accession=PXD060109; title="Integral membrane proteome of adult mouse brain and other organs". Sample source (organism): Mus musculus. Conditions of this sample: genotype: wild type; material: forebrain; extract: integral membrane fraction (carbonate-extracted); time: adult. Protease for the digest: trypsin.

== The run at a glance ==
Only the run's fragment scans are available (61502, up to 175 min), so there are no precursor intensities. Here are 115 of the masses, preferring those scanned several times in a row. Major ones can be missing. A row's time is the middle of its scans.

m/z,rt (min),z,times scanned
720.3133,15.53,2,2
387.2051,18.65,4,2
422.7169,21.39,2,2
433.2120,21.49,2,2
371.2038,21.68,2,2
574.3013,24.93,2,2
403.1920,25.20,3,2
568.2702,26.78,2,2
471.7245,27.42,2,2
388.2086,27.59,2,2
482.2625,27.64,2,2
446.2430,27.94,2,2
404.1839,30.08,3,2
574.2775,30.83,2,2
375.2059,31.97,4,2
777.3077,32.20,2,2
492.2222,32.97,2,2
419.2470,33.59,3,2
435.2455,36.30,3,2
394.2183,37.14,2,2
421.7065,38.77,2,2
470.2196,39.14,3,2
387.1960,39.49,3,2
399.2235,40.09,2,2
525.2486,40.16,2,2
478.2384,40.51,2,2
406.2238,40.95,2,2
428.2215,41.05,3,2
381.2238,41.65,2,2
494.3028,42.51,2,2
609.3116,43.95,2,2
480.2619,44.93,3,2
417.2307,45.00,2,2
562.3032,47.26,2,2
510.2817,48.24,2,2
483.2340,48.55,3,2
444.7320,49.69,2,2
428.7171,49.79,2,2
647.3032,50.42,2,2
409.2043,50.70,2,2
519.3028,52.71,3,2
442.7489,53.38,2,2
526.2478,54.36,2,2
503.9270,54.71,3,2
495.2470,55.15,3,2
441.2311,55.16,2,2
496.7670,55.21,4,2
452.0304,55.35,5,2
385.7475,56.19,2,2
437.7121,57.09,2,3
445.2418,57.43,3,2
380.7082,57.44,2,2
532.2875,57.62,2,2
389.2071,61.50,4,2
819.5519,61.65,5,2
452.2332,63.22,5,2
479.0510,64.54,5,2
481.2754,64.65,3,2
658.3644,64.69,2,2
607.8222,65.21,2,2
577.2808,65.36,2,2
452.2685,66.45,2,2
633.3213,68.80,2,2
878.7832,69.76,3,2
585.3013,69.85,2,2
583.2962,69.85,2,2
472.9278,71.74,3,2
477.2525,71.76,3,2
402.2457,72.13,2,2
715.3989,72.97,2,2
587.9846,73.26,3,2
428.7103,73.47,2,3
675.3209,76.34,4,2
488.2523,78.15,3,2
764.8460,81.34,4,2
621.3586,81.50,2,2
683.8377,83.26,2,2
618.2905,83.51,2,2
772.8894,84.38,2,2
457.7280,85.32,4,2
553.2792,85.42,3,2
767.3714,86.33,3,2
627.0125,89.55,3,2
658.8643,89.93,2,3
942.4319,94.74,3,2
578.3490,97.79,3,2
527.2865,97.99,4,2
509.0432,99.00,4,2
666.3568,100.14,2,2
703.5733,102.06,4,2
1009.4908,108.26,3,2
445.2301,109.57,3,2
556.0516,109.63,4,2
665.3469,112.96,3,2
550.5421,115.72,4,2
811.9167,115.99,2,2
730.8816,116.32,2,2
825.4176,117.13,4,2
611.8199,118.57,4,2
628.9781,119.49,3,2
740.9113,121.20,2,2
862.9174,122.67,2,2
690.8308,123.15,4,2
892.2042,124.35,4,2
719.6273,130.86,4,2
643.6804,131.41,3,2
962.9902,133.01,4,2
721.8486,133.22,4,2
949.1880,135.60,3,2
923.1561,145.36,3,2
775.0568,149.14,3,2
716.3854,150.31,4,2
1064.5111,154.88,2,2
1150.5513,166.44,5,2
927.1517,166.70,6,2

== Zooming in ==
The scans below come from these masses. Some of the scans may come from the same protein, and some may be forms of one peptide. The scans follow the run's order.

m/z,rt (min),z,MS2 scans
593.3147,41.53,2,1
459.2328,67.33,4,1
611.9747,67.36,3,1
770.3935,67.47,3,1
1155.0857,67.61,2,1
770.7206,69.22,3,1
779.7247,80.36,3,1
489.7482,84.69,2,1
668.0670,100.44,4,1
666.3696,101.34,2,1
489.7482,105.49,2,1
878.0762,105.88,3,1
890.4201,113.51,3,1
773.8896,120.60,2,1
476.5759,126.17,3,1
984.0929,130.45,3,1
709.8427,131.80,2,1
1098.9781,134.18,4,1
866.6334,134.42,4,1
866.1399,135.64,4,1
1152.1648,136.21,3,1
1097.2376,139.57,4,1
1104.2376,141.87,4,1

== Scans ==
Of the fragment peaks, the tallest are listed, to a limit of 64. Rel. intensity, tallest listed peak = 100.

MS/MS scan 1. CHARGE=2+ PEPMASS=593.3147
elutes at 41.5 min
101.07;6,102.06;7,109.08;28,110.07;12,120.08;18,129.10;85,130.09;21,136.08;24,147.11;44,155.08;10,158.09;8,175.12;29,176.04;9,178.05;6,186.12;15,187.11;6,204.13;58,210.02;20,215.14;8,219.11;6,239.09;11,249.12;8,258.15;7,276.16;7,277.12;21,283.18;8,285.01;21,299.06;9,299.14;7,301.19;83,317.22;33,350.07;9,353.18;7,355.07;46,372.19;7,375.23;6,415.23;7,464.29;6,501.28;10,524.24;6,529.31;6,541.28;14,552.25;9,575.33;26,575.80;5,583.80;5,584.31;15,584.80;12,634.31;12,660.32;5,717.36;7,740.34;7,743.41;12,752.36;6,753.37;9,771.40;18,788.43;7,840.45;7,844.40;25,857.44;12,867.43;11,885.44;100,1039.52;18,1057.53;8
Leading candidate: ELDRGSLNPGK [strong]
Source protein: Hexokinase-1 (Hk1, P17710)
What each peak is: 102.06 is a1, 129.10 is y1-18, 130.09 is y1-17, 147.11 is y1, 186.12 is y2-18, 187.11 is y2-17, 204.13 is y2, 215.14 is a2, 258.15 is internal GSL, 283.18 is y3-18, 301.19 is y3, 415.23 is y4, 584.31 is precursor-18^2, 584.80 is precursor-17^2, 743.41 is a7, 771.40 is b7, 857.44 is a8, 867.43 is b8-18, 885.44 is b8, 1039.52 is b10

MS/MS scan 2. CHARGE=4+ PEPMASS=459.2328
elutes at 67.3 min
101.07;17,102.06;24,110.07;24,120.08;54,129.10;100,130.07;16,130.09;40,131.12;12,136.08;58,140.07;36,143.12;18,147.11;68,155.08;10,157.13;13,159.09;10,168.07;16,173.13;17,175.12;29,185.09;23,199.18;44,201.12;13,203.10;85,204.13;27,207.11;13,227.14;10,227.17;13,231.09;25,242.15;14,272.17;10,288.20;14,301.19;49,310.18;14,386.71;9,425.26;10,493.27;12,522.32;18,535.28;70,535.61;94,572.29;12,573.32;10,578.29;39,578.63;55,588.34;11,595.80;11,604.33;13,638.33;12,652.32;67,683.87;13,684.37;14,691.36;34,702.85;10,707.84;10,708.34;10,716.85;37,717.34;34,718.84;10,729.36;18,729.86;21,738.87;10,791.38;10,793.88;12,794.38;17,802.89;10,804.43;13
Against scan 1, the neutral mass is about 648.29 Da heavier. Recurring here: scan 1's y1, y2 and y3.
Leading candidate: TEFDRELDRGSLNPGK [strong]
Source protein: Hexokinase-1 (Hk1, P17710)
What each peak is: 102.06 is Imm-E, 120.08 is Imm-F, 129.10 is y1-18, 130.09 is y1-17, 147.11 is y1, 203.10 is a2, 204.13 is y2, 301.19 is y3, 535.28 is y14^3, 535.61 is y14^3+i, 578.29 is y15^3, 578.63 is y15^3+i

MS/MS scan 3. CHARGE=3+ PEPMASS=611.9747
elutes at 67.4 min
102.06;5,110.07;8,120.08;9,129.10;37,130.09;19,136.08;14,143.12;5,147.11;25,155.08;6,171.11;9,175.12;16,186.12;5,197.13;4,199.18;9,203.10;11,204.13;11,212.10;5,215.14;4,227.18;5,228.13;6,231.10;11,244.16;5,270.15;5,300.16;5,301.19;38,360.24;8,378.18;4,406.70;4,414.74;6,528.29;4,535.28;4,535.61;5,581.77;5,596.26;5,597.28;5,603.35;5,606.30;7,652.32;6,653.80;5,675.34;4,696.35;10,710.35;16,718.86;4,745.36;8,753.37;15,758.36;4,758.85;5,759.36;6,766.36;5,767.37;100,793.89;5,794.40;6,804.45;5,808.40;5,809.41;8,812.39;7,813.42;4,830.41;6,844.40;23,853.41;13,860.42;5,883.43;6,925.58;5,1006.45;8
Same neutral mass as scan 2, at another charge and at about the same time. Recurring here: that scan's y1, y2, y3 and y14^3.
Leading candidate: TEFDRELDRGSLNPGK [very strong]
Source protein: Hexokinase-1 (Hk1, P17710)
What each peak is: 102.06 is Imm-E, 120.08 is Imm-F, 129.10 is y1-18, 130.09 is y1-17, 147.11 is y1, 155.08 is internal PG, 186.12 is y2-18, 203.10 is a2, 204.13 is y2, 212.10 is internal NP, 228.13 is internal LN, 231.10 is b2, 301.19 is y3, 414.74 is y8^2, 535.28 is y14^3, 535.61 is y14^3+i, 581.77 is b9^2, 606.30 is precursor-17^3, 653.80 is b11^2, 710.35 is b12^2, 758.36 is b13-18^2, 758.85 is b13-17^2, 759.36 is b13-17^2+i, 767.37 is b13^2, 844.40 is b15^2, 1006.45 is b8

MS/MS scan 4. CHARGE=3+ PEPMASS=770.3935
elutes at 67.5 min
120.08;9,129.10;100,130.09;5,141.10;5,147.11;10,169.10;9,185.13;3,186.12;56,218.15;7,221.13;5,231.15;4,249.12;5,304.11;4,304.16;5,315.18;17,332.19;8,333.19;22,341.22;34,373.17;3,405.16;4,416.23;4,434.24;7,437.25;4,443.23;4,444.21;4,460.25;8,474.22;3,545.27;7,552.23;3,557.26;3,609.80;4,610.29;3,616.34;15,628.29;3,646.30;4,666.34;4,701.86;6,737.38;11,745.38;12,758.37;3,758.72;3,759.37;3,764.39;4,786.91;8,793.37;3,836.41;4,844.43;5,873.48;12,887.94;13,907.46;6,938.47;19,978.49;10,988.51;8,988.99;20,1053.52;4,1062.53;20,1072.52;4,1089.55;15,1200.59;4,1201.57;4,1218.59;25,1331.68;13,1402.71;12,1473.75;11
Leading candidate: GKFTTSDVAAIETDKEGVQNAK [very strong]
Source protein: Hexokinase-1 (Hk1, P17710)
What each peak is: 120.08 is Imm-F, 129.10 is y1-18, 130.09 is y1-17, 147.11 is y1, 169.10 is b2-17, 185.13 is internal AI, 186.12 is b2, 218.15 is y2, 221.13 is internal FT-28, 249.12 is internal FT, 304.11 is internal TSD, 315.18 is b3-18, 332.19 is y3, 333.19 is b3, 373.17 is internal DKE, 405.16 is internal TTSD, 416.23 is b4-18, 434.24 is b4, 437.25 is y8^2, 443.23 is y4-17, 460.25 is y4, 474.22 is internal ETDK, 609.80 is y11^2, 616.34 is y6, 666.34 is y12^2, 701.86 is y13^2, 737.38 is y14^2, 745.38 is y7, 764.39 is precursor-18^3, 786.91 is y15^2, 836.41 is b8, 844.43 is y16^2, 873.48 is y8, 887.94 is y17^2, 907.46 is b9, 938.47 is y18^2, 978.49 is b10, 988.51 is y9, 988.99 is y19^2, 1053.52 is y20-18^2, 1062.53 is y20^2, 1072.52 is y10-17, 1089.55 is y10, 1200.59 is y11-18, 1201.57 is y11-17, 1218.59 is y11, 1331.68 is y12, 1402.71 is y13, 1473.75 is y14

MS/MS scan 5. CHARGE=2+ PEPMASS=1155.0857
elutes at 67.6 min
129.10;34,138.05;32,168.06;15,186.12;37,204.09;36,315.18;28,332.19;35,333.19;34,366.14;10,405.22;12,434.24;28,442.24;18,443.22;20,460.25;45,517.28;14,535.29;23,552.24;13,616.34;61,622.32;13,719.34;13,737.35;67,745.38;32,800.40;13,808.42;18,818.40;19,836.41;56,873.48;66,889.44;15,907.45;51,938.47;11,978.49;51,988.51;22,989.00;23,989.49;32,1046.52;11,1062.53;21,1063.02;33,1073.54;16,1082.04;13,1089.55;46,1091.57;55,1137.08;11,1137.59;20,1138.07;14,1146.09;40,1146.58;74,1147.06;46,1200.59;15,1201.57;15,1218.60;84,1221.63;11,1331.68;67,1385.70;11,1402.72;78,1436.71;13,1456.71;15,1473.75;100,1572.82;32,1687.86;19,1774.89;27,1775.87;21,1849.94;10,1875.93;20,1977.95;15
The same neutral mass as scan 4, in a different charge state and at about the same time. Recurring here: scan 4's y10, y11, y12, y13, y14, y18^2, y19^2 and y20^2.
Leading candidate: GKFTTSDVAAIETDKEGVQNAK [very strong]
Source protein: Hexokinase-1 (Hk1, P17710)
What each peak is: 129.10 is y1-18, 186.12 is b2, 315.18 is b3-18, 332.19 is y3, 333.19 is b3, 434.24 is b4, 442.24 is y4-18, 443.22 is y4-17, 460.25 is y4, 517.28 is b5-18, 535.29 is b5, 616.34 is y6, 622.32 is b6, 719.34 is b7-18, 737.35 is b7, 745.38 is y7, 808.42 is a8, 818.40 is b8-18, 836.41 is b8, 873.48 is y8, 889.44 is b9-18, 907.45 is b9, 938.47 is y18^2, 978.49 is b10, 988.51 is y9, 989.00 is y19^2, 989.49 is b19^2, 1046.52 is b20^2, 1062.53 is y20^2, 1063.02 is y20^2+i, 1082.04 is b21^2, 1089.55 is y10, 1091.57 is b11, 1146.09 is precursor-18^2, 1146.58 is precursor-17^2, 1200.59 is y11-18, 1201.57 is y11-17, 1218.60 is y11, 1331.68 is y12, 1385.70 is y13-17, 1402.72 is y13, 1436.71 is b14, 1456.71 is y14-17, 1473.75 is y14, 1572.82 is y15, 1687.86 is y16, 1774.89 is y17, 1875.93 is y18

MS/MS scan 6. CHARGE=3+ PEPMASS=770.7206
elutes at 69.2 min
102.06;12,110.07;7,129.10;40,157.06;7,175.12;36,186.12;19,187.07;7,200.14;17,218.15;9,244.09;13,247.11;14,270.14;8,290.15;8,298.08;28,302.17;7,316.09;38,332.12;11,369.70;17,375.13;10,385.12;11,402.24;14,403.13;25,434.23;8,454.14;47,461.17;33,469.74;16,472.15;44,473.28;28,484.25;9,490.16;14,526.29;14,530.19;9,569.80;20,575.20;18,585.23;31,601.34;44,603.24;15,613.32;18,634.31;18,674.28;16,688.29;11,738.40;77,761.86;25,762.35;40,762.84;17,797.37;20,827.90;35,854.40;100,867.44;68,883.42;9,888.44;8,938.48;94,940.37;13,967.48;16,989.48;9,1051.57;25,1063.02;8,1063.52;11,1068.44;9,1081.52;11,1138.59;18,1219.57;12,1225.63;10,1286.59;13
Leading candidate: GKFTTSDVAAIETDKEGVQN[+0.9840]AK [very weak] or GKFTTSDVAAIETDKEGVQ[+0.9840]NAK [very weak]
Source protein: Hexokinase-1 (Hk1, P17710), if the peptide is right
What each peak is, assuming the first: 102.06 is Imm-E, 129.10 is y1-18, 186.12 is b2, 200.14 is y2-18, 218.15 is y2, 434.23 is b4, 888.44 is y17^2, 989.48 is y9, 1063.02 is y20^2, 1063.52 is y20^2+i, 1219.57 is y11

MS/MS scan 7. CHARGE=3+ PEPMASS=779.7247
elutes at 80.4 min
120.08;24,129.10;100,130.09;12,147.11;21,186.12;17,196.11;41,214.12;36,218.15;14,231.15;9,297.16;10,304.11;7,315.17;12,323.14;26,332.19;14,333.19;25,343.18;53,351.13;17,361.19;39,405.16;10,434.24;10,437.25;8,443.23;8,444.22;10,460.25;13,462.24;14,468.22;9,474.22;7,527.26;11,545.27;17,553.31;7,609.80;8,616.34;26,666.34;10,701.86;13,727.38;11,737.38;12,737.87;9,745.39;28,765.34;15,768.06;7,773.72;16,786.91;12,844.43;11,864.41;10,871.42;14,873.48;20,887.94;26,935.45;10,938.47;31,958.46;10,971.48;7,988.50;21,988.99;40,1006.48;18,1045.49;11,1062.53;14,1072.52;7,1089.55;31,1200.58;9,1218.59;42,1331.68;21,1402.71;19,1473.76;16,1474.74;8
Compared with scan 4, this peptide measures about 27.99 Da heavier. Recurring here: scan 4's y14, y14^2, y15^2, y16^2, y17^2, y18^2, y19^2 and y20^2. Moved by the same mass: that scan's b2 to 214.12, b3 to 361.19, b4 to 462.24, b8 to 864.41, b9 to 935.45.
Leading candidate: [+27.9949]-GKFTTSDVAAIETDKEGVQNAK [strong]
Source protein: Hexokinase-1 (Hk1, P17710)
What each peak is: 120.08 is Imm-F, 129.10 is y1-18, 130.09 is y1-17, 147.11 is y1, 186.12 is a2, 196.11 is b2-18, 214.12 is b2, 218.15 is y2, 304.11 is internal TSD, 315.17 is y3-17, 332.19 is y3, 333.19 is a3, 343.18 is b3-18, 361.19 is b3, 405.16 is internal TTSD, 434.24 is a4, 437.25 is y8^2, 443.23 is y4-17, 460.25 is y4, 462.24 is b4, 468.22 is b9^2, 474.22 is internal ETDK, 545.27 is y10^2, 609.80 is y11^2, 616.34 is y6, 666.34 is y12^2, 701.86 is y13^2, 727.38 is y7-18, 737.38 is y14^2, 745.39 is y7, 765.34 is b7, 773.72 is precursor-18^3, 786.91 is y15^2, 844.43 is y16^2, 864.41 is b8, 873.48 is y8, 887.94 is y17^2, 935.45 is b9, 938.47 is y18^2, 971.48 is y9-17, 988.50 is y9, 988.99 is y19^2, 1006.48 is b10, 1062.53 is y20^2, 1072.52 is y10-17, 1089.55 is y10, 1200.58 is y11-18, 1218.59 is y11, 1331.68 is y12, 1402.71 is y13, 1473.76 is y14

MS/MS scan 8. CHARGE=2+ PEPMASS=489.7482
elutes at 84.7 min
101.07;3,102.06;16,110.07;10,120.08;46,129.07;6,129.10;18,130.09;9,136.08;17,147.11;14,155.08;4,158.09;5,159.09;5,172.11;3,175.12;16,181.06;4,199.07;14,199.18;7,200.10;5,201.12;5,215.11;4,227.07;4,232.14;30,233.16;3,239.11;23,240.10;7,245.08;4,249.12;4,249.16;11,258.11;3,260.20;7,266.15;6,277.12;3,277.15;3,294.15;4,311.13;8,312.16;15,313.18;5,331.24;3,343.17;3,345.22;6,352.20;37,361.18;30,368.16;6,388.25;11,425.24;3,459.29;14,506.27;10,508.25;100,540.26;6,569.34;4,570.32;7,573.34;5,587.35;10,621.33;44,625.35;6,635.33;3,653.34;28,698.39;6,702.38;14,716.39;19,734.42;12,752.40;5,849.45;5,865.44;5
Leading candidate: ES[+27.9949]LLFEGR [moderate] or [+27.9949]-ESLLFEGR [very weak]
Source protein: Hexokinase-1 (Hk1, P17710)
What each peak is, assuming the first: 102.06 is a1, 120.08 is Imm-F, 158.09 is y1-17, 175.12 is y1, 215.11 is y2-17, 227.07 is b2-18, 232.14 is y2, 245.08 is b2, 249.12 is internal FE-28, 277.12 is internal FE, 343.17 is y3-18, 361.18 is y3, 508.25 is y4, 621.33 is y5, 734.42 is y6, 849.45 is y7

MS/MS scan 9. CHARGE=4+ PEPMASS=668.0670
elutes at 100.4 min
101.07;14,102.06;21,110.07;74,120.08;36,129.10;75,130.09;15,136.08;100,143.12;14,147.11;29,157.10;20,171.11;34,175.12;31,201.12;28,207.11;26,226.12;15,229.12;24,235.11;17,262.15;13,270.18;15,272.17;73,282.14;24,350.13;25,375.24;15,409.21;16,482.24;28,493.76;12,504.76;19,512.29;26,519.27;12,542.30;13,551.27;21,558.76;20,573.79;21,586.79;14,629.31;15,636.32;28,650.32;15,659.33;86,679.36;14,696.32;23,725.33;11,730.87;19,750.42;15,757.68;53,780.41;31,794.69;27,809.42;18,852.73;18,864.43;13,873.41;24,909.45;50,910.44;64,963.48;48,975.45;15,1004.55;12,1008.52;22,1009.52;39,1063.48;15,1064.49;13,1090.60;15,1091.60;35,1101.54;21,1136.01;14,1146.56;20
Leading candidate: LGVEPSHDDC[+57.0215]VSVQHVC[+57.0215]TIVS[+27.9949]FR [weak] or LGVEPSHDDC[+57.0215]VSVQHVC[+57.0215]T[+27.9949]IVSFR [very weak]
Source protein: Hexokinase-1 (Hk1, P17710)
What each peak is, assuming the first: 101.07 is Imm-Q, 102.06 is Imm-E, 110.07 is Imm-H, 120.08 is Imm-F, 143.12 is a2, 171.11 is b2, 175.12 is y1, 270.18 is b3, 573.79 is y9^2, 629.31 is y10-17^2, 696.32 is y17^3, 725.33 is y18^3, 730.87 is y12^2, 750.42 is y6, 757.68 is y19^3, 780.41 is y13^2, 852.73 is y22^3, 910.44 is y7, 975.45 is y16^2, 1009.52 is y8, 1136.01 is y19^2, 1146.56 is y9

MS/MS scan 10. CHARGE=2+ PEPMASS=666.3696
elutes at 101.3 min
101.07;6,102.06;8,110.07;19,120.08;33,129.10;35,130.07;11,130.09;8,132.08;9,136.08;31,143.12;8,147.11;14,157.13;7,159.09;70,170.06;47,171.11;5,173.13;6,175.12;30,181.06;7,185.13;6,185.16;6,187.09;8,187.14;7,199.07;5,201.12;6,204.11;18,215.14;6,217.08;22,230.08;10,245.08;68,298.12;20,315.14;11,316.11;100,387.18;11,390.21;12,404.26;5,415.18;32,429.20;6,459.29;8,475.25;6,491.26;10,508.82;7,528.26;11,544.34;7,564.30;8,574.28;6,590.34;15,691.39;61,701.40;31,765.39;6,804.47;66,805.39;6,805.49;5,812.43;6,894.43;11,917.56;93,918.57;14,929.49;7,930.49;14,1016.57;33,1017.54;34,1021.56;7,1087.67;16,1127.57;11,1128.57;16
Leading candidate: DEAVLITWTKR [very strong]
Source protein: Hexokinase-1 (Hk1, P17710)
What each peak is: 102.06 is Imm-E, 143.12 is internal AV-28, 159.09 is Imm-W, 171.11 is internal AV, 175.12 is y1, 187.14 is internal IT-28, 215.14 is internal IT, 217.08 is a2, 245.08 is b2, 316.11 is b3, 387.18 is a4, 404.26 is y3, 415.18 is b4, 508.82 is y8^2, 528.26 is b5, 544.34 is y9^2, 590.34 is y4, 691.39 is y5, 804.47 is y6, 917.56 is y7, 1087.67 is y9

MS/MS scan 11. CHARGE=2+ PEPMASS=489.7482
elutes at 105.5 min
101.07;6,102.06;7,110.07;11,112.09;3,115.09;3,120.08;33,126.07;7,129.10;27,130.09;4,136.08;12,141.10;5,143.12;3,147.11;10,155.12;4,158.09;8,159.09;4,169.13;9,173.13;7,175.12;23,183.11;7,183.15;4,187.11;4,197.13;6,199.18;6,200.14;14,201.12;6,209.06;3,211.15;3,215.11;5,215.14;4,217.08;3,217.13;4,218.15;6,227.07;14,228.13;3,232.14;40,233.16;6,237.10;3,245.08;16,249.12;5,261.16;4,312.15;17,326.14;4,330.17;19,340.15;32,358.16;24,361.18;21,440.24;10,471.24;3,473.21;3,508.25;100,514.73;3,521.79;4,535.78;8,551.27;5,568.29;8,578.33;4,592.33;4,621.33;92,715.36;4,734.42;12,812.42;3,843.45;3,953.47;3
Leading candidate: [+27.9949]-ESLLFEGR [moderate] or ES[+27.9949]LLFEGR [very weak]
Source protein: Hexokinase-1 (Hk1, P17710)
What each peak is, assuming the first: 102.06 is Imm-E, 112.09 is Imm-R-17, 120.08 is Imm-F, 158.09 is y1-17, 173.13 is internal SL-28, 175.12 is y1, 183.11 is internal SL-18, 201.12 is internal SL, 215.11 is y2-17, 217.08 is a2, 227.07 is b2-18, 232.14 is y2, 233.16 is internal LF-28, 245.08 is b2, 261.16 is internal LF, 330.17 is a3, 340.15 is b3-18, 358.16 is b3, 361.18 is y3, 471.24 is b4, 508.25 is y4, 621.33 is y5, 734.42 is y6

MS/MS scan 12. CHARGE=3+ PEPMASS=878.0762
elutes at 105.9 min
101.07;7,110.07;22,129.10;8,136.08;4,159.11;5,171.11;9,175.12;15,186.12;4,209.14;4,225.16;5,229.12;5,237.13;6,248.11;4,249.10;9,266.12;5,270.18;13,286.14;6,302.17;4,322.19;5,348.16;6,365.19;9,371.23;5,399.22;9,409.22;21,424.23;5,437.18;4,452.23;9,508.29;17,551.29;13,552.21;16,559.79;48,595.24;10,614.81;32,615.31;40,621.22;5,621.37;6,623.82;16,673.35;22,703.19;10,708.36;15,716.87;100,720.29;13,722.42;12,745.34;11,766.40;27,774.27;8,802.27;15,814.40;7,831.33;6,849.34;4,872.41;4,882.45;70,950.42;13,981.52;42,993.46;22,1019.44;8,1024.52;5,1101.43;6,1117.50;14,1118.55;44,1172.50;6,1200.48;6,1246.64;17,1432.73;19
Leading candidate: LGVEPSHDDC[+47.9847]VSVQHVC[+57.0215]TIVSFR [strong]
Source protein: Hexokinase-1 (Hk1, P17710)
What each peak is: 101.07 is Imm-Q, 110.07 is Imm-H, 171.11 is b2, 175.12 is y1, 209.14 is internal HV-28, 229.12 is internal VE, 237.13 is internal HV, 266.12 is internal QH, 270.18 is b3, 286.14 is internal GVE, 322.19 is y2, 365.19 is internal VQH, 371.23 is a4, 399.22 is b4, 409.22 is y3, 437.18 is internal PSHD, 452.23 is internal SVQH, 508.29 is y4, 552.21 is internal PSHDD, 559.79 is y9^2, 614.81 is y10-18^2, 615.31 is y10-17^2, 621.37 is y5, 623.82 is y10^2, 673.35 is y11^2, 703.19 is internal PSHDDC[+47.9847], 708.36 is y12-17^2, 716.87 is y12^2, 722.42 is y6, 766.40 is y13^2, 882.45 is y7, 950.42 is b9, 981.52 is y8, 1117.50 is y19^2, 1200.48 is b11, 1246.64 is y10, 1432.73 is y12

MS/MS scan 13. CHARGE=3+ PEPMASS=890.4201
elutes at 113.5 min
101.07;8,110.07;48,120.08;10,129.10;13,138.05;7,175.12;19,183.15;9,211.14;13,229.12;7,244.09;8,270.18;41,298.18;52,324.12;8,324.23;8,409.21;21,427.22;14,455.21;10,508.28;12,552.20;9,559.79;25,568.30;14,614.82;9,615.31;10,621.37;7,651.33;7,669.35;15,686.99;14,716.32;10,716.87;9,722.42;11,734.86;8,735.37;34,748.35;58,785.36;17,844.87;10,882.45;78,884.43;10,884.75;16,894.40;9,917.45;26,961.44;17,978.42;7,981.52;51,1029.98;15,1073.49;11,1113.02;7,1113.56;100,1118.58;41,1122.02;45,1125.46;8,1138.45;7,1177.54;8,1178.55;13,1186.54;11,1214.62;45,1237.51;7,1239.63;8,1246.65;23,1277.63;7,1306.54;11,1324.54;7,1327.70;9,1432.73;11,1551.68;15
Relative to scan 12, the neutral mass is about 37.03 Da heavier. Recurring here: scan 12's y5, y6, y7, y8, y9^2, y10, y12 and y12^2. Moved by the same mass: that scan's b11 to 1237.51.
Leading candidate: [+27.9949]-LGVEPSHDDC[+57.0215]VSVQHVC[+57.0215]TIVSFR [moderate]
Source protein: Hexokinase-1 (Hk1, P17710), if the peptide is right
What each peak is: 101.07 is Imm-Q, 110.07 is Imm-H, 120.08 is Imm-F, 175.12 is y1, 229.12 is internal VE, 270.18 is a3, 298.18 is b3, 409.21 is y3, 427.22 is b4, 508.28 is y4, 559.79 is y9^2, 614.82 is y10-18^2, 615.31 is y10-17^2, 621.37 is y5, 716.87 is y12^2, 722.42 is y6, 844.87 is b15^2, 882.45 is y7, 884.75 is precursor-17^3, 894.40 is b16^2, 961.44 is y16^2, 978.42 is b9, 981.52 is y8, 1029.98 is y17^2, 1073.49 is y18^2, 1113.02 is y19-18^2, 1118.58 is y9, 1122.02 is y19^2, 1138.45 is b10, 1177.54 is y20-18^2, 1186.54 is y20^2, 1237.51 is b11, 1246.65 is y10, 1306.54 is b12-18, 1324.54 is b12, 1327.70 is y11-18, 1432.73 is y12, 1551.68 is b14

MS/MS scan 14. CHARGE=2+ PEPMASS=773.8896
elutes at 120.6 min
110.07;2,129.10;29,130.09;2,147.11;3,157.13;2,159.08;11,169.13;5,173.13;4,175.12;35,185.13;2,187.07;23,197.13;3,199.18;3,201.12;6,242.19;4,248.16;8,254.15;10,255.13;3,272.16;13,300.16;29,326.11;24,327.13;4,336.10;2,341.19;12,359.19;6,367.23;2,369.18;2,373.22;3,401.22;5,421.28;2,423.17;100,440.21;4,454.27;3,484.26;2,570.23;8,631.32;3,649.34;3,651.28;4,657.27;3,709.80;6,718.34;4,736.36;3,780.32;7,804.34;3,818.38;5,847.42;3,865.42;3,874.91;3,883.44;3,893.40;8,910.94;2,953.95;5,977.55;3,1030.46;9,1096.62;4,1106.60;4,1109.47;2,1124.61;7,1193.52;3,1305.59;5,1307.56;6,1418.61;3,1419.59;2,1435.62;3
Leading candidate: KLPVGFTFSFPC[+47.9847]R [strong]
Source protein: Hexokinase-1 (Hk1, P17710)
What each peak is: 169.13 is internal PV-28, 175.12 is y1, 197.13 is internal PV, 242.19 is b2, 254.15 is internal PVG, 326.11 is y2, 367.23 is internal LPVG, 401.22 is internal PVGF, 421.28 is b4-17, 423.17 is y3, 570.23 is y4, 649.34 is internal PVGFTF, 657.27 is y5, 804.34 is y6, 977.55 is b9, 1096.62 is a10, 1106.60 is b10-18, 1109.47 is y9, 1124.61 is b10, 1305.59 is y11

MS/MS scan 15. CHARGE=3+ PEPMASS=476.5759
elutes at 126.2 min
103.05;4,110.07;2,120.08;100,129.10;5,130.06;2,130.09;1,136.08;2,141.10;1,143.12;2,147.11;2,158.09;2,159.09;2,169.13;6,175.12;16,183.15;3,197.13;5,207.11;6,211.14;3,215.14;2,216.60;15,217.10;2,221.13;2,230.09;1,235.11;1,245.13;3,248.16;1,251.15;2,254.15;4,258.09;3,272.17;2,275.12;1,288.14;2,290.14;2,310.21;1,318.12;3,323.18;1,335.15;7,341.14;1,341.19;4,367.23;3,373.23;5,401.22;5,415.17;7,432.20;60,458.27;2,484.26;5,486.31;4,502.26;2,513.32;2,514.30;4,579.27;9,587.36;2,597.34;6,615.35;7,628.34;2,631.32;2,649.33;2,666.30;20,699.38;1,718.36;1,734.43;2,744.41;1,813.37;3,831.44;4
Leading candidate: LPVGFTFSFPC[+57.0215]R [very strong]
Source protein: Hexokinase-1 (Hk1, P17710)
What each peak is: 120.08 is Imm-F, 158.09 is y1-17, 169.13 is internal PV-28, 175.12 is y1, 183.15 is a2, 197.13 is internal PV, 207.11 is internal FS-28, 211.14 is b2, 216.60 is y3^2, 217.10 is internal FS-18, 230.09 is internal PC[+57.0215]-28, 235.11 is internal FS, 254.15 is internal PVG, 258.09 is internal PC[+57.0215], 290.14 is y4^2, 310.21 is b3, 318.12 is y2-17, 335.15 is y2, 367.23 is b4, 401.22 is internal PVGF, 415.17 is y3-17, 432.20 is y3, 486.31 is a5, 502.26 is internal PVGFT, 514.30 is b5, 579.27 is y4, 587.36 is a6, 597.34 is b6-18, 615.35 is b6, 649.33 is internal PVGFTF, 666.30 is y5, 744.41 is b7-18, 813.37 is y6, 831.44 is b8-18

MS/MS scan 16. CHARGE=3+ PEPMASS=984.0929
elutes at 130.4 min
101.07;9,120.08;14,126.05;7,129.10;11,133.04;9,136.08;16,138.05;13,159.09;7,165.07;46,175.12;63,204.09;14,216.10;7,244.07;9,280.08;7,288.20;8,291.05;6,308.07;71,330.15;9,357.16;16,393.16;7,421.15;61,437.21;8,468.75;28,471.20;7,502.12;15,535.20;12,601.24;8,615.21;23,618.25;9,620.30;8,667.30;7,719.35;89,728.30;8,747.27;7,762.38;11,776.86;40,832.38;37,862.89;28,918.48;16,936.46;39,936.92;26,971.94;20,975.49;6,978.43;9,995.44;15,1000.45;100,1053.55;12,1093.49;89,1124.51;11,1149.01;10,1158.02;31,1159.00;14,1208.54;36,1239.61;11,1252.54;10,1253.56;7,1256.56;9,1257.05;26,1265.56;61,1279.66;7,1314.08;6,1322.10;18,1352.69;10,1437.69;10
Leading candidate: M[+15.9949]C[+57.0215]INTEWGAFGDDGSLEDIRTEFDR [very strong]
Source protein: Hexokinase-1 (Hk1, P17710)
What each peak is: 120.08 is Imm-F, 133.04 is Imm-C(cam), 159.09 is Imm-W, 175.12 is y1, 216.10 is internal NT, 244.07 is b2-64, 280.08 is a2, 308.07 is b2, 357.16 is b3-64, 393.16 is a3, 421.15 is b3, 437.21 is y3, 468.75 is y7^2, 471.20 is b4-64, 535.20 is b4, 667.30 is y5, 719.35 is y12^2, 747.27 is b6-18, 776.86 is y13^2, 862.89 is y15^2, 918.48 is y7-18, 971.94 is y17^2, 1000.45 is y18^2, 1093.49 is y19^2, 1149.01 is y20-18^2, 1158.02 is y20^2, 1208.54 is y21^2, 1256.56 is y22-18^2, 1257.05 is y22-17^2, 1265.56 is y22^2, 1322.10 is y23^2, 1437.69 is y12

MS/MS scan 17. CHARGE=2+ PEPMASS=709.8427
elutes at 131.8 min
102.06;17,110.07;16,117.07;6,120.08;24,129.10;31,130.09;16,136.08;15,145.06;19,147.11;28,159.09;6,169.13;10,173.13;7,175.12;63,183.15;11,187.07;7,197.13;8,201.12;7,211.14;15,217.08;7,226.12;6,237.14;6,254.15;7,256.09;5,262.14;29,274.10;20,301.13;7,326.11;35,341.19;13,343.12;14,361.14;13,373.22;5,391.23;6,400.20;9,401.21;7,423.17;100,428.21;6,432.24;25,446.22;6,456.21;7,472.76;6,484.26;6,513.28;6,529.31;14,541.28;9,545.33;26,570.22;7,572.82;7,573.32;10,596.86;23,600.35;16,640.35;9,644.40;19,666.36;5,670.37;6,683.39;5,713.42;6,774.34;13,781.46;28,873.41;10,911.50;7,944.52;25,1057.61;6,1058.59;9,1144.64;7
Leading candidate: LPVGFTFSFPC[+47.9847]R [weak]
Source protein: Hexokinase-1 (Hk1, P17710), if the peptide is right
What each peak is: 120.08 is Imm-F, 175.12 is y1, 183.15 is a2, 211.14 is b2, 254.15 is internal PVG, 326.11 is y2, 401.21 is internal PVGF, 423.17 is y3

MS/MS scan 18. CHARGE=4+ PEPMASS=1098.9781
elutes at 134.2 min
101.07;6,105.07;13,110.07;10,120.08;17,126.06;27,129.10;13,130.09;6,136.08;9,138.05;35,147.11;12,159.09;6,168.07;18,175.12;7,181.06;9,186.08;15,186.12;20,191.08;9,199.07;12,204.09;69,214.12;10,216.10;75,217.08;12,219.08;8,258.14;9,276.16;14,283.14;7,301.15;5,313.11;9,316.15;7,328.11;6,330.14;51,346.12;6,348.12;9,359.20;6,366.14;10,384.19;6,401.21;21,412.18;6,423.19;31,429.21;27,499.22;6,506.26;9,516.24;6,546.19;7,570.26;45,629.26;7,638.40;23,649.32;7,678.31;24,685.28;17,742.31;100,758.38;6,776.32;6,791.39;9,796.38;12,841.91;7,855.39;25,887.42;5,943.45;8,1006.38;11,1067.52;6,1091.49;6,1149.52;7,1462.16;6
Leading candidate: SQNVSMESEVYDTPENIVHGSGSQLFDHVAEC[+47.9847]LGDFM[+15.9949]EK [weak]
Source protein: Hexokinase-1 (Hk1, P17710), if the peptide is right
What each peak is: 101.07 is Imm-Q, 110.07 is Imm-H, 120.08 is Imm-F, 129.10 is y1-18, 130.09 is y1-17, 136.08 is Imm-Y, 147.11 is y1, 186.12 is internal NV-28, 191.08 is internal SM-28, 199.07 is b2-17, 214.12 is internal NV, 216.10 is b2, 217.08 is internal ES, 219.08 is internal SM, 258.14 is y2-18, 276.16 is y2, 283.14 is internal NVS-18, 301.15 is internal NVS, 313.11 is b3-17, 316.15 is internal SEV, 328.11 is internal ESE-18, 330.14 is b3, 346.12 is internal ESE, 348.12 is internal SME, 359.20 is y3-64, 401.21 is a4, 412.18 is b4-17, 423.19 is y3, 429.21 is b4, 499.22 is b5-17, 506.26 is y4-64, 516.24 is b5, 570.26 is y4, 678.31 is y6-64, 685.28 is y5, 742.31 is y6, 776.32 is b7, 791.39 is y7-64, 855.39 is y7, 1006.38 is y8, 1462.16 is y26^2

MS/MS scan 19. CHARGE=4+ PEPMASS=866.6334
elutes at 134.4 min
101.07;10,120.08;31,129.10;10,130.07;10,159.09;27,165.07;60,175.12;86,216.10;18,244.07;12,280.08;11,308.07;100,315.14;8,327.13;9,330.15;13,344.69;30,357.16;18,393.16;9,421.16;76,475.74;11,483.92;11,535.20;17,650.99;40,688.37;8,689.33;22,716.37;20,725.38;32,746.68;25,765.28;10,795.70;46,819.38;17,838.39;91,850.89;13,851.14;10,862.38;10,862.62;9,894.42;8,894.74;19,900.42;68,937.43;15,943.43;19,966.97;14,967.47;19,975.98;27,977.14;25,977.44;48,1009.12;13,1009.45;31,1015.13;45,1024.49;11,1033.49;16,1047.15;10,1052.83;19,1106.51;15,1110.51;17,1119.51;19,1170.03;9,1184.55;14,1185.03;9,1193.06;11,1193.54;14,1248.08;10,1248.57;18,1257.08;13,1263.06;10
Compared with scan 16, this peptide measures about 513.25 Da heavier. Shared peaks include that scan's b2, b3, b4 and y1. Shifted by that mass, divided by the ion's charge: scan 16's y7^2 to 725.38 (y11^2 here), y12^2 to 975.98 (y16^2 here), y13^2 to 1033.49 (y17^2 here), y15^2 to 1119.51 (y19^2 here), y18^2 to 1257.08 (y22^2 here).
Leading candidate: M[+15.9949]C[+57.0215]INTEWGAFGDDGSLEDIRTEFDRELDR [very strong]
Source protein: Hexokinase-1 (Hk1, P17710)
What each peak is: 120.08 is Imm-F, 159.09 is Imm-W, 175.12 is y1, 216.10 is internal NT, 244.07 is b2-64, 280.08 is a2, 308.07 is b2, 315.14 is internal WGA, 344.69 is y5^2, 357.16 is b3-64, 393.16 is a3, 421.16 is b3, 475.74 is y7^2, 483.92 is y11^3, 535.20 is b4, 650.99 is y16^3, 688.37 is y5, 689.33 is y17^3, 716.37 is y11-18^2, 725.38 is y11^2, 746.68 is y19^3, 765.28 is b6, 795.70 is y20^3, 819.38 is y21^3, 838.39 is y22^3, 862.38 is precursor-17^4, 900.42 is y23^3, 943.43 is y24^3, 966.97 is y16-18^2, 967.47 is y16-17^2, 975.98 is y16^2, 1015.13 is y26^3, 1024.49 is y17-18^2, 1033.49 is y17^2, 1052.83 is y27^3, 1110.51 is y19-18^2, 1119.51 is y19^2, 1193.06 is y20^2, 1248.08 is y22-18^2, 1248.57 is y22-17^2, 1257.08 is y22^2

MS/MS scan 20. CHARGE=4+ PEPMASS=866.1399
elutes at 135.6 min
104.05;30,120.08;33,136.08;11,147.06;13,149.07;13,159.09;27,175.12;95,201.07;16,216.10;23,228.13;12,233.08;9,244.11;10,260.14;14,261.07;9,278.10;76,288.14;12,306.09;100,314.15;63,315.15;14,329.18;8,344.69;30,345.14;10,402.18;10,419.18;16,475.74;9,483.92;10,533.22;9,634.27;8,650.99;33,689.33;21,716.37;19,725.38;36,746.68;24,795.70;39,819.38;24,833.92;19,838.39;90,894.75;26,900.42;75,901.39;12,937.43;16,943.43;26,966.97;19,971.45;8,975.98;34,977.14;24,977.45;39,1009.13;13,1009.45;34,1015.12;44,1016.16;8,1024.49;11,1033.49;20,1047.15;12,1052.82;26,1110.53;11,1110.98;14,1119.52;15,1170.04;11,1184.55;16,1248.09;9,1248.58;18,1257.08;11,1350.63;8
Relative to scan 19, the neutral mass is about 1.97 Da lighter. Recurring here: that scan's y20^3, y21^3, y22^2, y22^3, y23^3, y24^3, y26^3 and y27^3. Moved by the same mass: that scan's b2 to 306.09, b3 to 419.18, b4 to 533.22.
Leading candidate: MC[+71.0371]INTEWGAFGDDGSLEDIRTEFDRELDR [moderate]
Source protein: Hexokinase-1 (Hk1, P17710), if the peptide is right
What each peak is: 104.05 is Imm-M, 120.08 is Imm-F, 159.09 is Imm-W, 175.12 is y1, 216.10 is internal NT, 228.13 is internal IN, 244.11 is internal WG, 260.14 is internal C[+71.0371]I-28, 278.10 is a2, 288.14 is internal C[+71.0371]I, 306.09 is b2, 315.15 is internal WGA, 329.18 is internal INT, 344.69 is y5^2, 345.14 is internal NTE, 402.18 is internal C[+71.0371]IN, 419.18 is b3, 475.74 is y7^2, 483.92 is y11^3, 533.22 is b4, 634.27 is b5, 650.99 is y16^3, 689.33 is y17^3, 716.37 is y11-18^2, 725.38 is y11^2, 746.68 is y19^3, 795.70 is y20^3, 819.38 is y21^3, 838.39 is y22^3, 900.42 is y23^3, 943.43 is y24^3, 966.97 is y16-18^2, 975.98 is y16^2, 1015.12 is y26^3, 1024.49 is y17-18^2, 1033.49 is y17^2, 1052.82 is y27^3, 1119.52 is y19^2, 1184.55 is y20-17^2, 1248.09 is y22-18^2, 1248.58 is y22-17^2, 1257.08 is y22^2

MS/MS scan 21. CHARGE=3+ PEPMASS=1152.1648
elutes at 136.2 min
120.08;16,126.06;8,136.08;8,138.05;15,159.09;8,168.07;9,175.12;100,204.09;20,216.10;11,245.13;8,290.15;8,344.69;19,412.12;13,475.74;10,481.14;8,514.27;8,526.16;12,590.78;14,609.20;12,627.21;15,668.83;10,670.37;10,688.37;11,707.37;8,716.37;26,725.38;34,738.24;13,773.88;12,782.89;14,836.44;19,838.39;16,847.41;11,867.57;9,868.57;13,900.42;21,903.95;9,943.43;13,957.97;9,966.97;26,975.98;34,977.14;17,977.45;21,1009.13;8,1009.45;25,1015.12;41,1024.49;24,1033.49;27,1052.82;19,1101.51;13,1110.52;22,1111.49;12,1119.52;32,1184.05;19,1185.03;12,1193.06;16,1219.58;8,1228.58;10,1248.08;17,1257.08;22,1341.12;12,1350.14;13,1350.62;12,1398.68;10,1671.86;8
Relative to scan 19, the neutral mass is about 9.03 Da lighter. Recurring here: that scan's y11^2, y16^2, y17^2, y19^2, y20^2, y22^2, y26^3 and y27^3. Moved by the same mass: scan 19's b3 to 412.12, b4 to 526.16.
Leading candidate: M[+15.9949]C[+47.9847]INTEWGAFGDDGSLEDIRTEFDRELDR [strong]
Source protein: Hexokinase-1 (Hk1, P17710)
What each peak is: 120.08 is Imm-F, 159.09 is Imm-W, 175.12 is y1, 216.10 is internal NT, 290.15 is y2, 344.69 is y5^2, 412.12 is b3, 475.74 is y7^2, 514.27 is y4-18, 526.16 is b4, 590.78 is y9^2, 609.20 is b5-18, 627.21 is b5, 668.83 is y10^2, 670.37 is y5-18, 688.37 is y5, 716.37 is y11-18^2, 725.38 is y11^2, 738.24 is b6-18, 773.88 is y12-18^2, 782.89 is y12^2, 847.41 is y13^2, 903.95 is y14^2, 966.97 is y16-18^2, 975.98 is y16^2, 1015.12 is y26^3, 1024.49 is y17-18^2, 1033.49 is y17^2, 1052.82 is y27^3, 1110.52 is y19-18^2, 1119.52 is y19^2, 1184.05 is y20-18^2, 1193.06 is y20^2, 1219.58 is y21-18^2, 1228.58 is y21^2, 1248.08 is y22-18^2, 1257.08 is y22^2, 1341.12 is y23-18^2

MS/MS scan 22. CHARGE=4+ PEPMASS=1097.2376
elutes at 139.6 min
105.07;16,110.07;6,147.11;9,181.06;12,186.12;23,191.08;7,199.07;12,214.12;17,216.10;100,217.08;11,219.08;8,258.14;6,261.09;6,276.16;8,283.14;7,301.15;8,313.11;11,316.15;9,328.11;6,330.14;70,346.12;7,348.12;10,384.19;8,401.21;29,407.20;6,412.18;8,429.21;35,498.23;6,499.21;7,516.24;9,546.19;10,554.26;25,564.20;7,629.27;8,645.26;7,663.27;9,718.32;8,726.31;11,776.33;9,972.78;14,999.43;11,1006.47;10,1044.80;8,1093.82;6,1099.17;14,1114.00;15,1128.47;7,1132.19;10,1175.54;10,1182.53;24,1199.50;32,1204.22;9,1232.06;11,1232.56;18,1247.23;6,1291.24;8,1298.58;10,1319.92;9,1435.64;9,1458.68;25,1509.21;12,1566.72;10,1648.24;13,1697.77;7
Leading candidate: SQNVSMESEVYDTPENIVHGSGSQLFDHVAEC[+57.0215]LGDFMEK [very strong]
Source protein: Hexokinase-1 (Hk1, P17710)
What each peak is: 110.07 is Imm-H, 147.11 is y1, 186.12 is internal NV-28, 191.08 is internal SM-28, 199.07 is b2-17, 214.12 is internal NV, 216.10 is b2, 217.08 is internal ES, 219.08 is internal SM, 258.14 is y2-18, 261.09 is internal ME, 276.16 is y2, 283.14 is internal NVS-18, 301.15 is internal NVS, 313.11 is b3-17, 316.15 is internal SEV, 328.11 is internal ESE-18, 330.14 is b3, 346.12 is internal ESE, 348.12 is internal SME, 401.21 is a4, 407.20 is y3, 412.18 is b4-17, 429.21 is b4, 498.23 is b5-18, 499.21 is b5-17, 516.24 is b5, 554.26 is y4, 629.27 is b6-18, 718.32 is y12^2, 726.31 is y6, 776.33 is b7, 972.78 is y26^3, 999.43 is y8, 1006.47 is y27^3, 1044.80 is y28^3, 1099.17 is y29^3, 1114.00 is y20^2, 1128.47 is y9, 1132.19 is y30^3, 1182.53 is y21^2, 1199.50 is y10, 1204.22 is y32^3, 1232.06 is y22^2, 1232.56 is y22^2+i, 1247.23 is y33^3, 1298.58 is y11, 1319.92 is y35^3, 1435.64 is y12, 1458.68 is y26^2, 1509.21 is y27^2, 1566.72 is y28^2, 1648.24 is y29^2, 1697.77 is y30^2

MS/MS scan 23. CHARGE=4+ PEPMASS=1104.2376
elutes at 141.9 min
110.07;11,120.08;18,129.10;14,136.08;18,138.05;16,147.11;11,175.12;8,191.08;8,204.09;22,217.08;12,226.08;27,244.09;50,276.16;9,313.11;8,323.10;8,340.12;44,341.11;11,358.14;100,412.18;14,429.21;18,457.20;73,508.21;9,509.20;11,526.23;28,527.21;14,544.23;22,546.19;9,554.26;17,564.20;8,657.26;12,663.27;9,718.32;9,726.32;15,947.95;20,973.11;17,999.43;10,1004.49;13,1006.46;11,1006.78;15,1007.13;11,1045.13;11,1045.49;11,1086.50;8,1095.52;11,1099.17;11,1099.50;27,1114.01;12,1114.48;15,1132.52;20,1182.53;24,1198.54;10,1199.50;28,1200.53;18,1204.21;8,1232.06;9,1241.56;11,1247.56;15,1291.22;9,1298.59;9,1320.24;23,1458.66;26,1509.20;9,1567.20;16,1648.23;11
Against scan 22, the neutral mass is about 28.00 Da heavier. Recurring here: that scan's y21^2, y22^2, y26^2, y27^2, y27^3, y29^2, y29^3 and y32^3. Moved by the same mass: scan 22's b2 to 244.09, b3 to 358.14, b4 to 457.20, b5 to 544.23.
Leading candidate: [+27.9949]-SQNVSMESEVYDTPENIVHGSGSQLFDHVAEC[+57.0215]LGDFMEK [moderate] or S[+27.9949]QNVSMESEVYDTPENIVHGSGSQLFDHVAEC[+57.0215]LGDFMEK [very weak]
Source protein: Hexokinase-1 (Hk1, P17710)
What each peak is, assuming the first: 110.07 is Imm-H, 120.08 is Imm-F, 129.10 is y1-18, 136.08 is Imm-Y, 147.11 is y1, 217.08 is internal ES, 226.08 is b2-18, 244.09 is b2, 276.16 is y2, 340.12 is b3-18, 341.11 is b3-17, 358.14 is b3, 429.21 is a4, 457.20 is b4, 526.23 is b5-18, 527.21 is b5-17, 544.23 is b5, 554.26 is y4, 657.26 is b6-18, 718.32 is y12^2, 726.32 is y6, 999.43 is y8, 1006.46 is y27^3, 1099.17 is y29^3, 1099.50 is y29^3+i, 1114.01 is y20^2, 1114.48 is b20-17^2, 1182.53 is y21^2, 1199.50 is y10, 1204.21 is y32^3, 1232.06 is y22^2, 1298.59 is y11, 1458.66 is y26^2, 1509.20 is y27^2, 1648.23 is y29^2

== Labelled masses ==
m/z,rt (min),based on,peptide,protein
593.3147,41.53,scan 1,ELDRGSLNPGK,Hk1
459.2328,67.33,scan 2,TEFDRELDRGSLNPGK,Hk1
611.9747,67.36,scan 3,TEFDRELDRGSLNPGK,Hk1
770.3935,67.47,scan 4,GKFTTSDVAAIETDKEGVQNAK,Hk1
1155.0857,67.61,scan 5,GKFTTSDVAAIETDKEGVQNAK,Hk1
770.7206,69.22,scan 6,GKFTTSDVAAIETDKEGVQN[+0.9840]AK (only a guess),"Hk1, if the peptide is right"
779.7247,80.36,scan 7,[+27.9949]-GKFTTSDVAAIETDKEGVQNAK,Hk1
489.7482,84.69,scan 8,ES[+27.9949]LLFEGR (site uncertain),Hk1
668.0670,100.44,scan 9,LGVEPSHDDC[+57.0215]VSVQHVC[+57.0215]TIVS[+27.9949]FR (site uncertain),Hk1
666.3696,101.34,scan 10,DEAVLITWTKR,Hk1
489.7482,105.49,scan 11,[+27.9949]-ESLLFEGR (site uncertain),Hk1
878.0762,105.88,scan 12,LGVEPSHDDC[+47.9847]VSVQHVC[+57.0215]TIVSFR,Hk1
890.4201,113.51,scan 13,[+27.9949]-LGVEPSHDDC[+57.0215]VSVQHVC[+57.0215]TIVSFR (uncertain),"Hk1, if the peptide is right"
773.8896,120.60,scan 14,KLPVGFTFSFPC[+47.9847]R,Hk1
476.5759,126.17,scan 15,LPVGFTFSFPC[+57.0215]R,Hk1
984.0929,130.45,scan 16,M[+15.9949]C[+57.0215]INTEWGAFGDDGSLEDIRTEFDR,Hk1
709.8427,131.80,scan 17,LPVGFTFSFPC[+47.9847]R (only a guess),"Hk1, if the peptide is right"
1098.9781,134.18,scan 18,SQNVSMESEVYDTPENIVHGSGSQLFDHVAEC[+47.9847]LGDFM[+15.9949]EK (only a guess),"Hk1, if the peptide is right"
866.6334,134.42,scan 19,M[+15.9949]C[+57.0215]INTEWGAFGDDGSLEDIRTEFDRELDR,Hk1
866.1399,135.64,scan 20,MC[+71.0371]INTEWGAFGDDGSLEDIRTEFDRELDR (uncertain),"Hk1, if the peptide is right"
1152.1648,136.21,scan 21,M[+15.9949]C[+47.9847]INTEWGAFGDDGSLEDIRTEFDRELDR,Hk1
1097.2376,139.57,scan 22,SQNVSMESEVYDTPENIVHGSGSQLFDHVAEC[+57.0215]LGDFMEK,Hk1
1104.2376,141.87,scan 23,[+27.9949]-SQNVSMESEVYDTPENIVHGSGSQLFDHVAEC[+57.0215]LGDFMEK (site uncertain),Hk1

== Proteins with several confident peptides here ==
- Scans 1, 2, 3, 4, 5, 7, 8, 9, 10, 11, 12, 14, 15, 16, 19, 21, 22 and 23: 11 peptides of Hexokinase-1 (Hk1, P17710). These scans cover residues 158-196, 203-215, 220-230, 311-346, 372-379, 388-409 and 415-437 of its 974 residues. Scans 6, 13, 17, 18 and 20 may belong here too.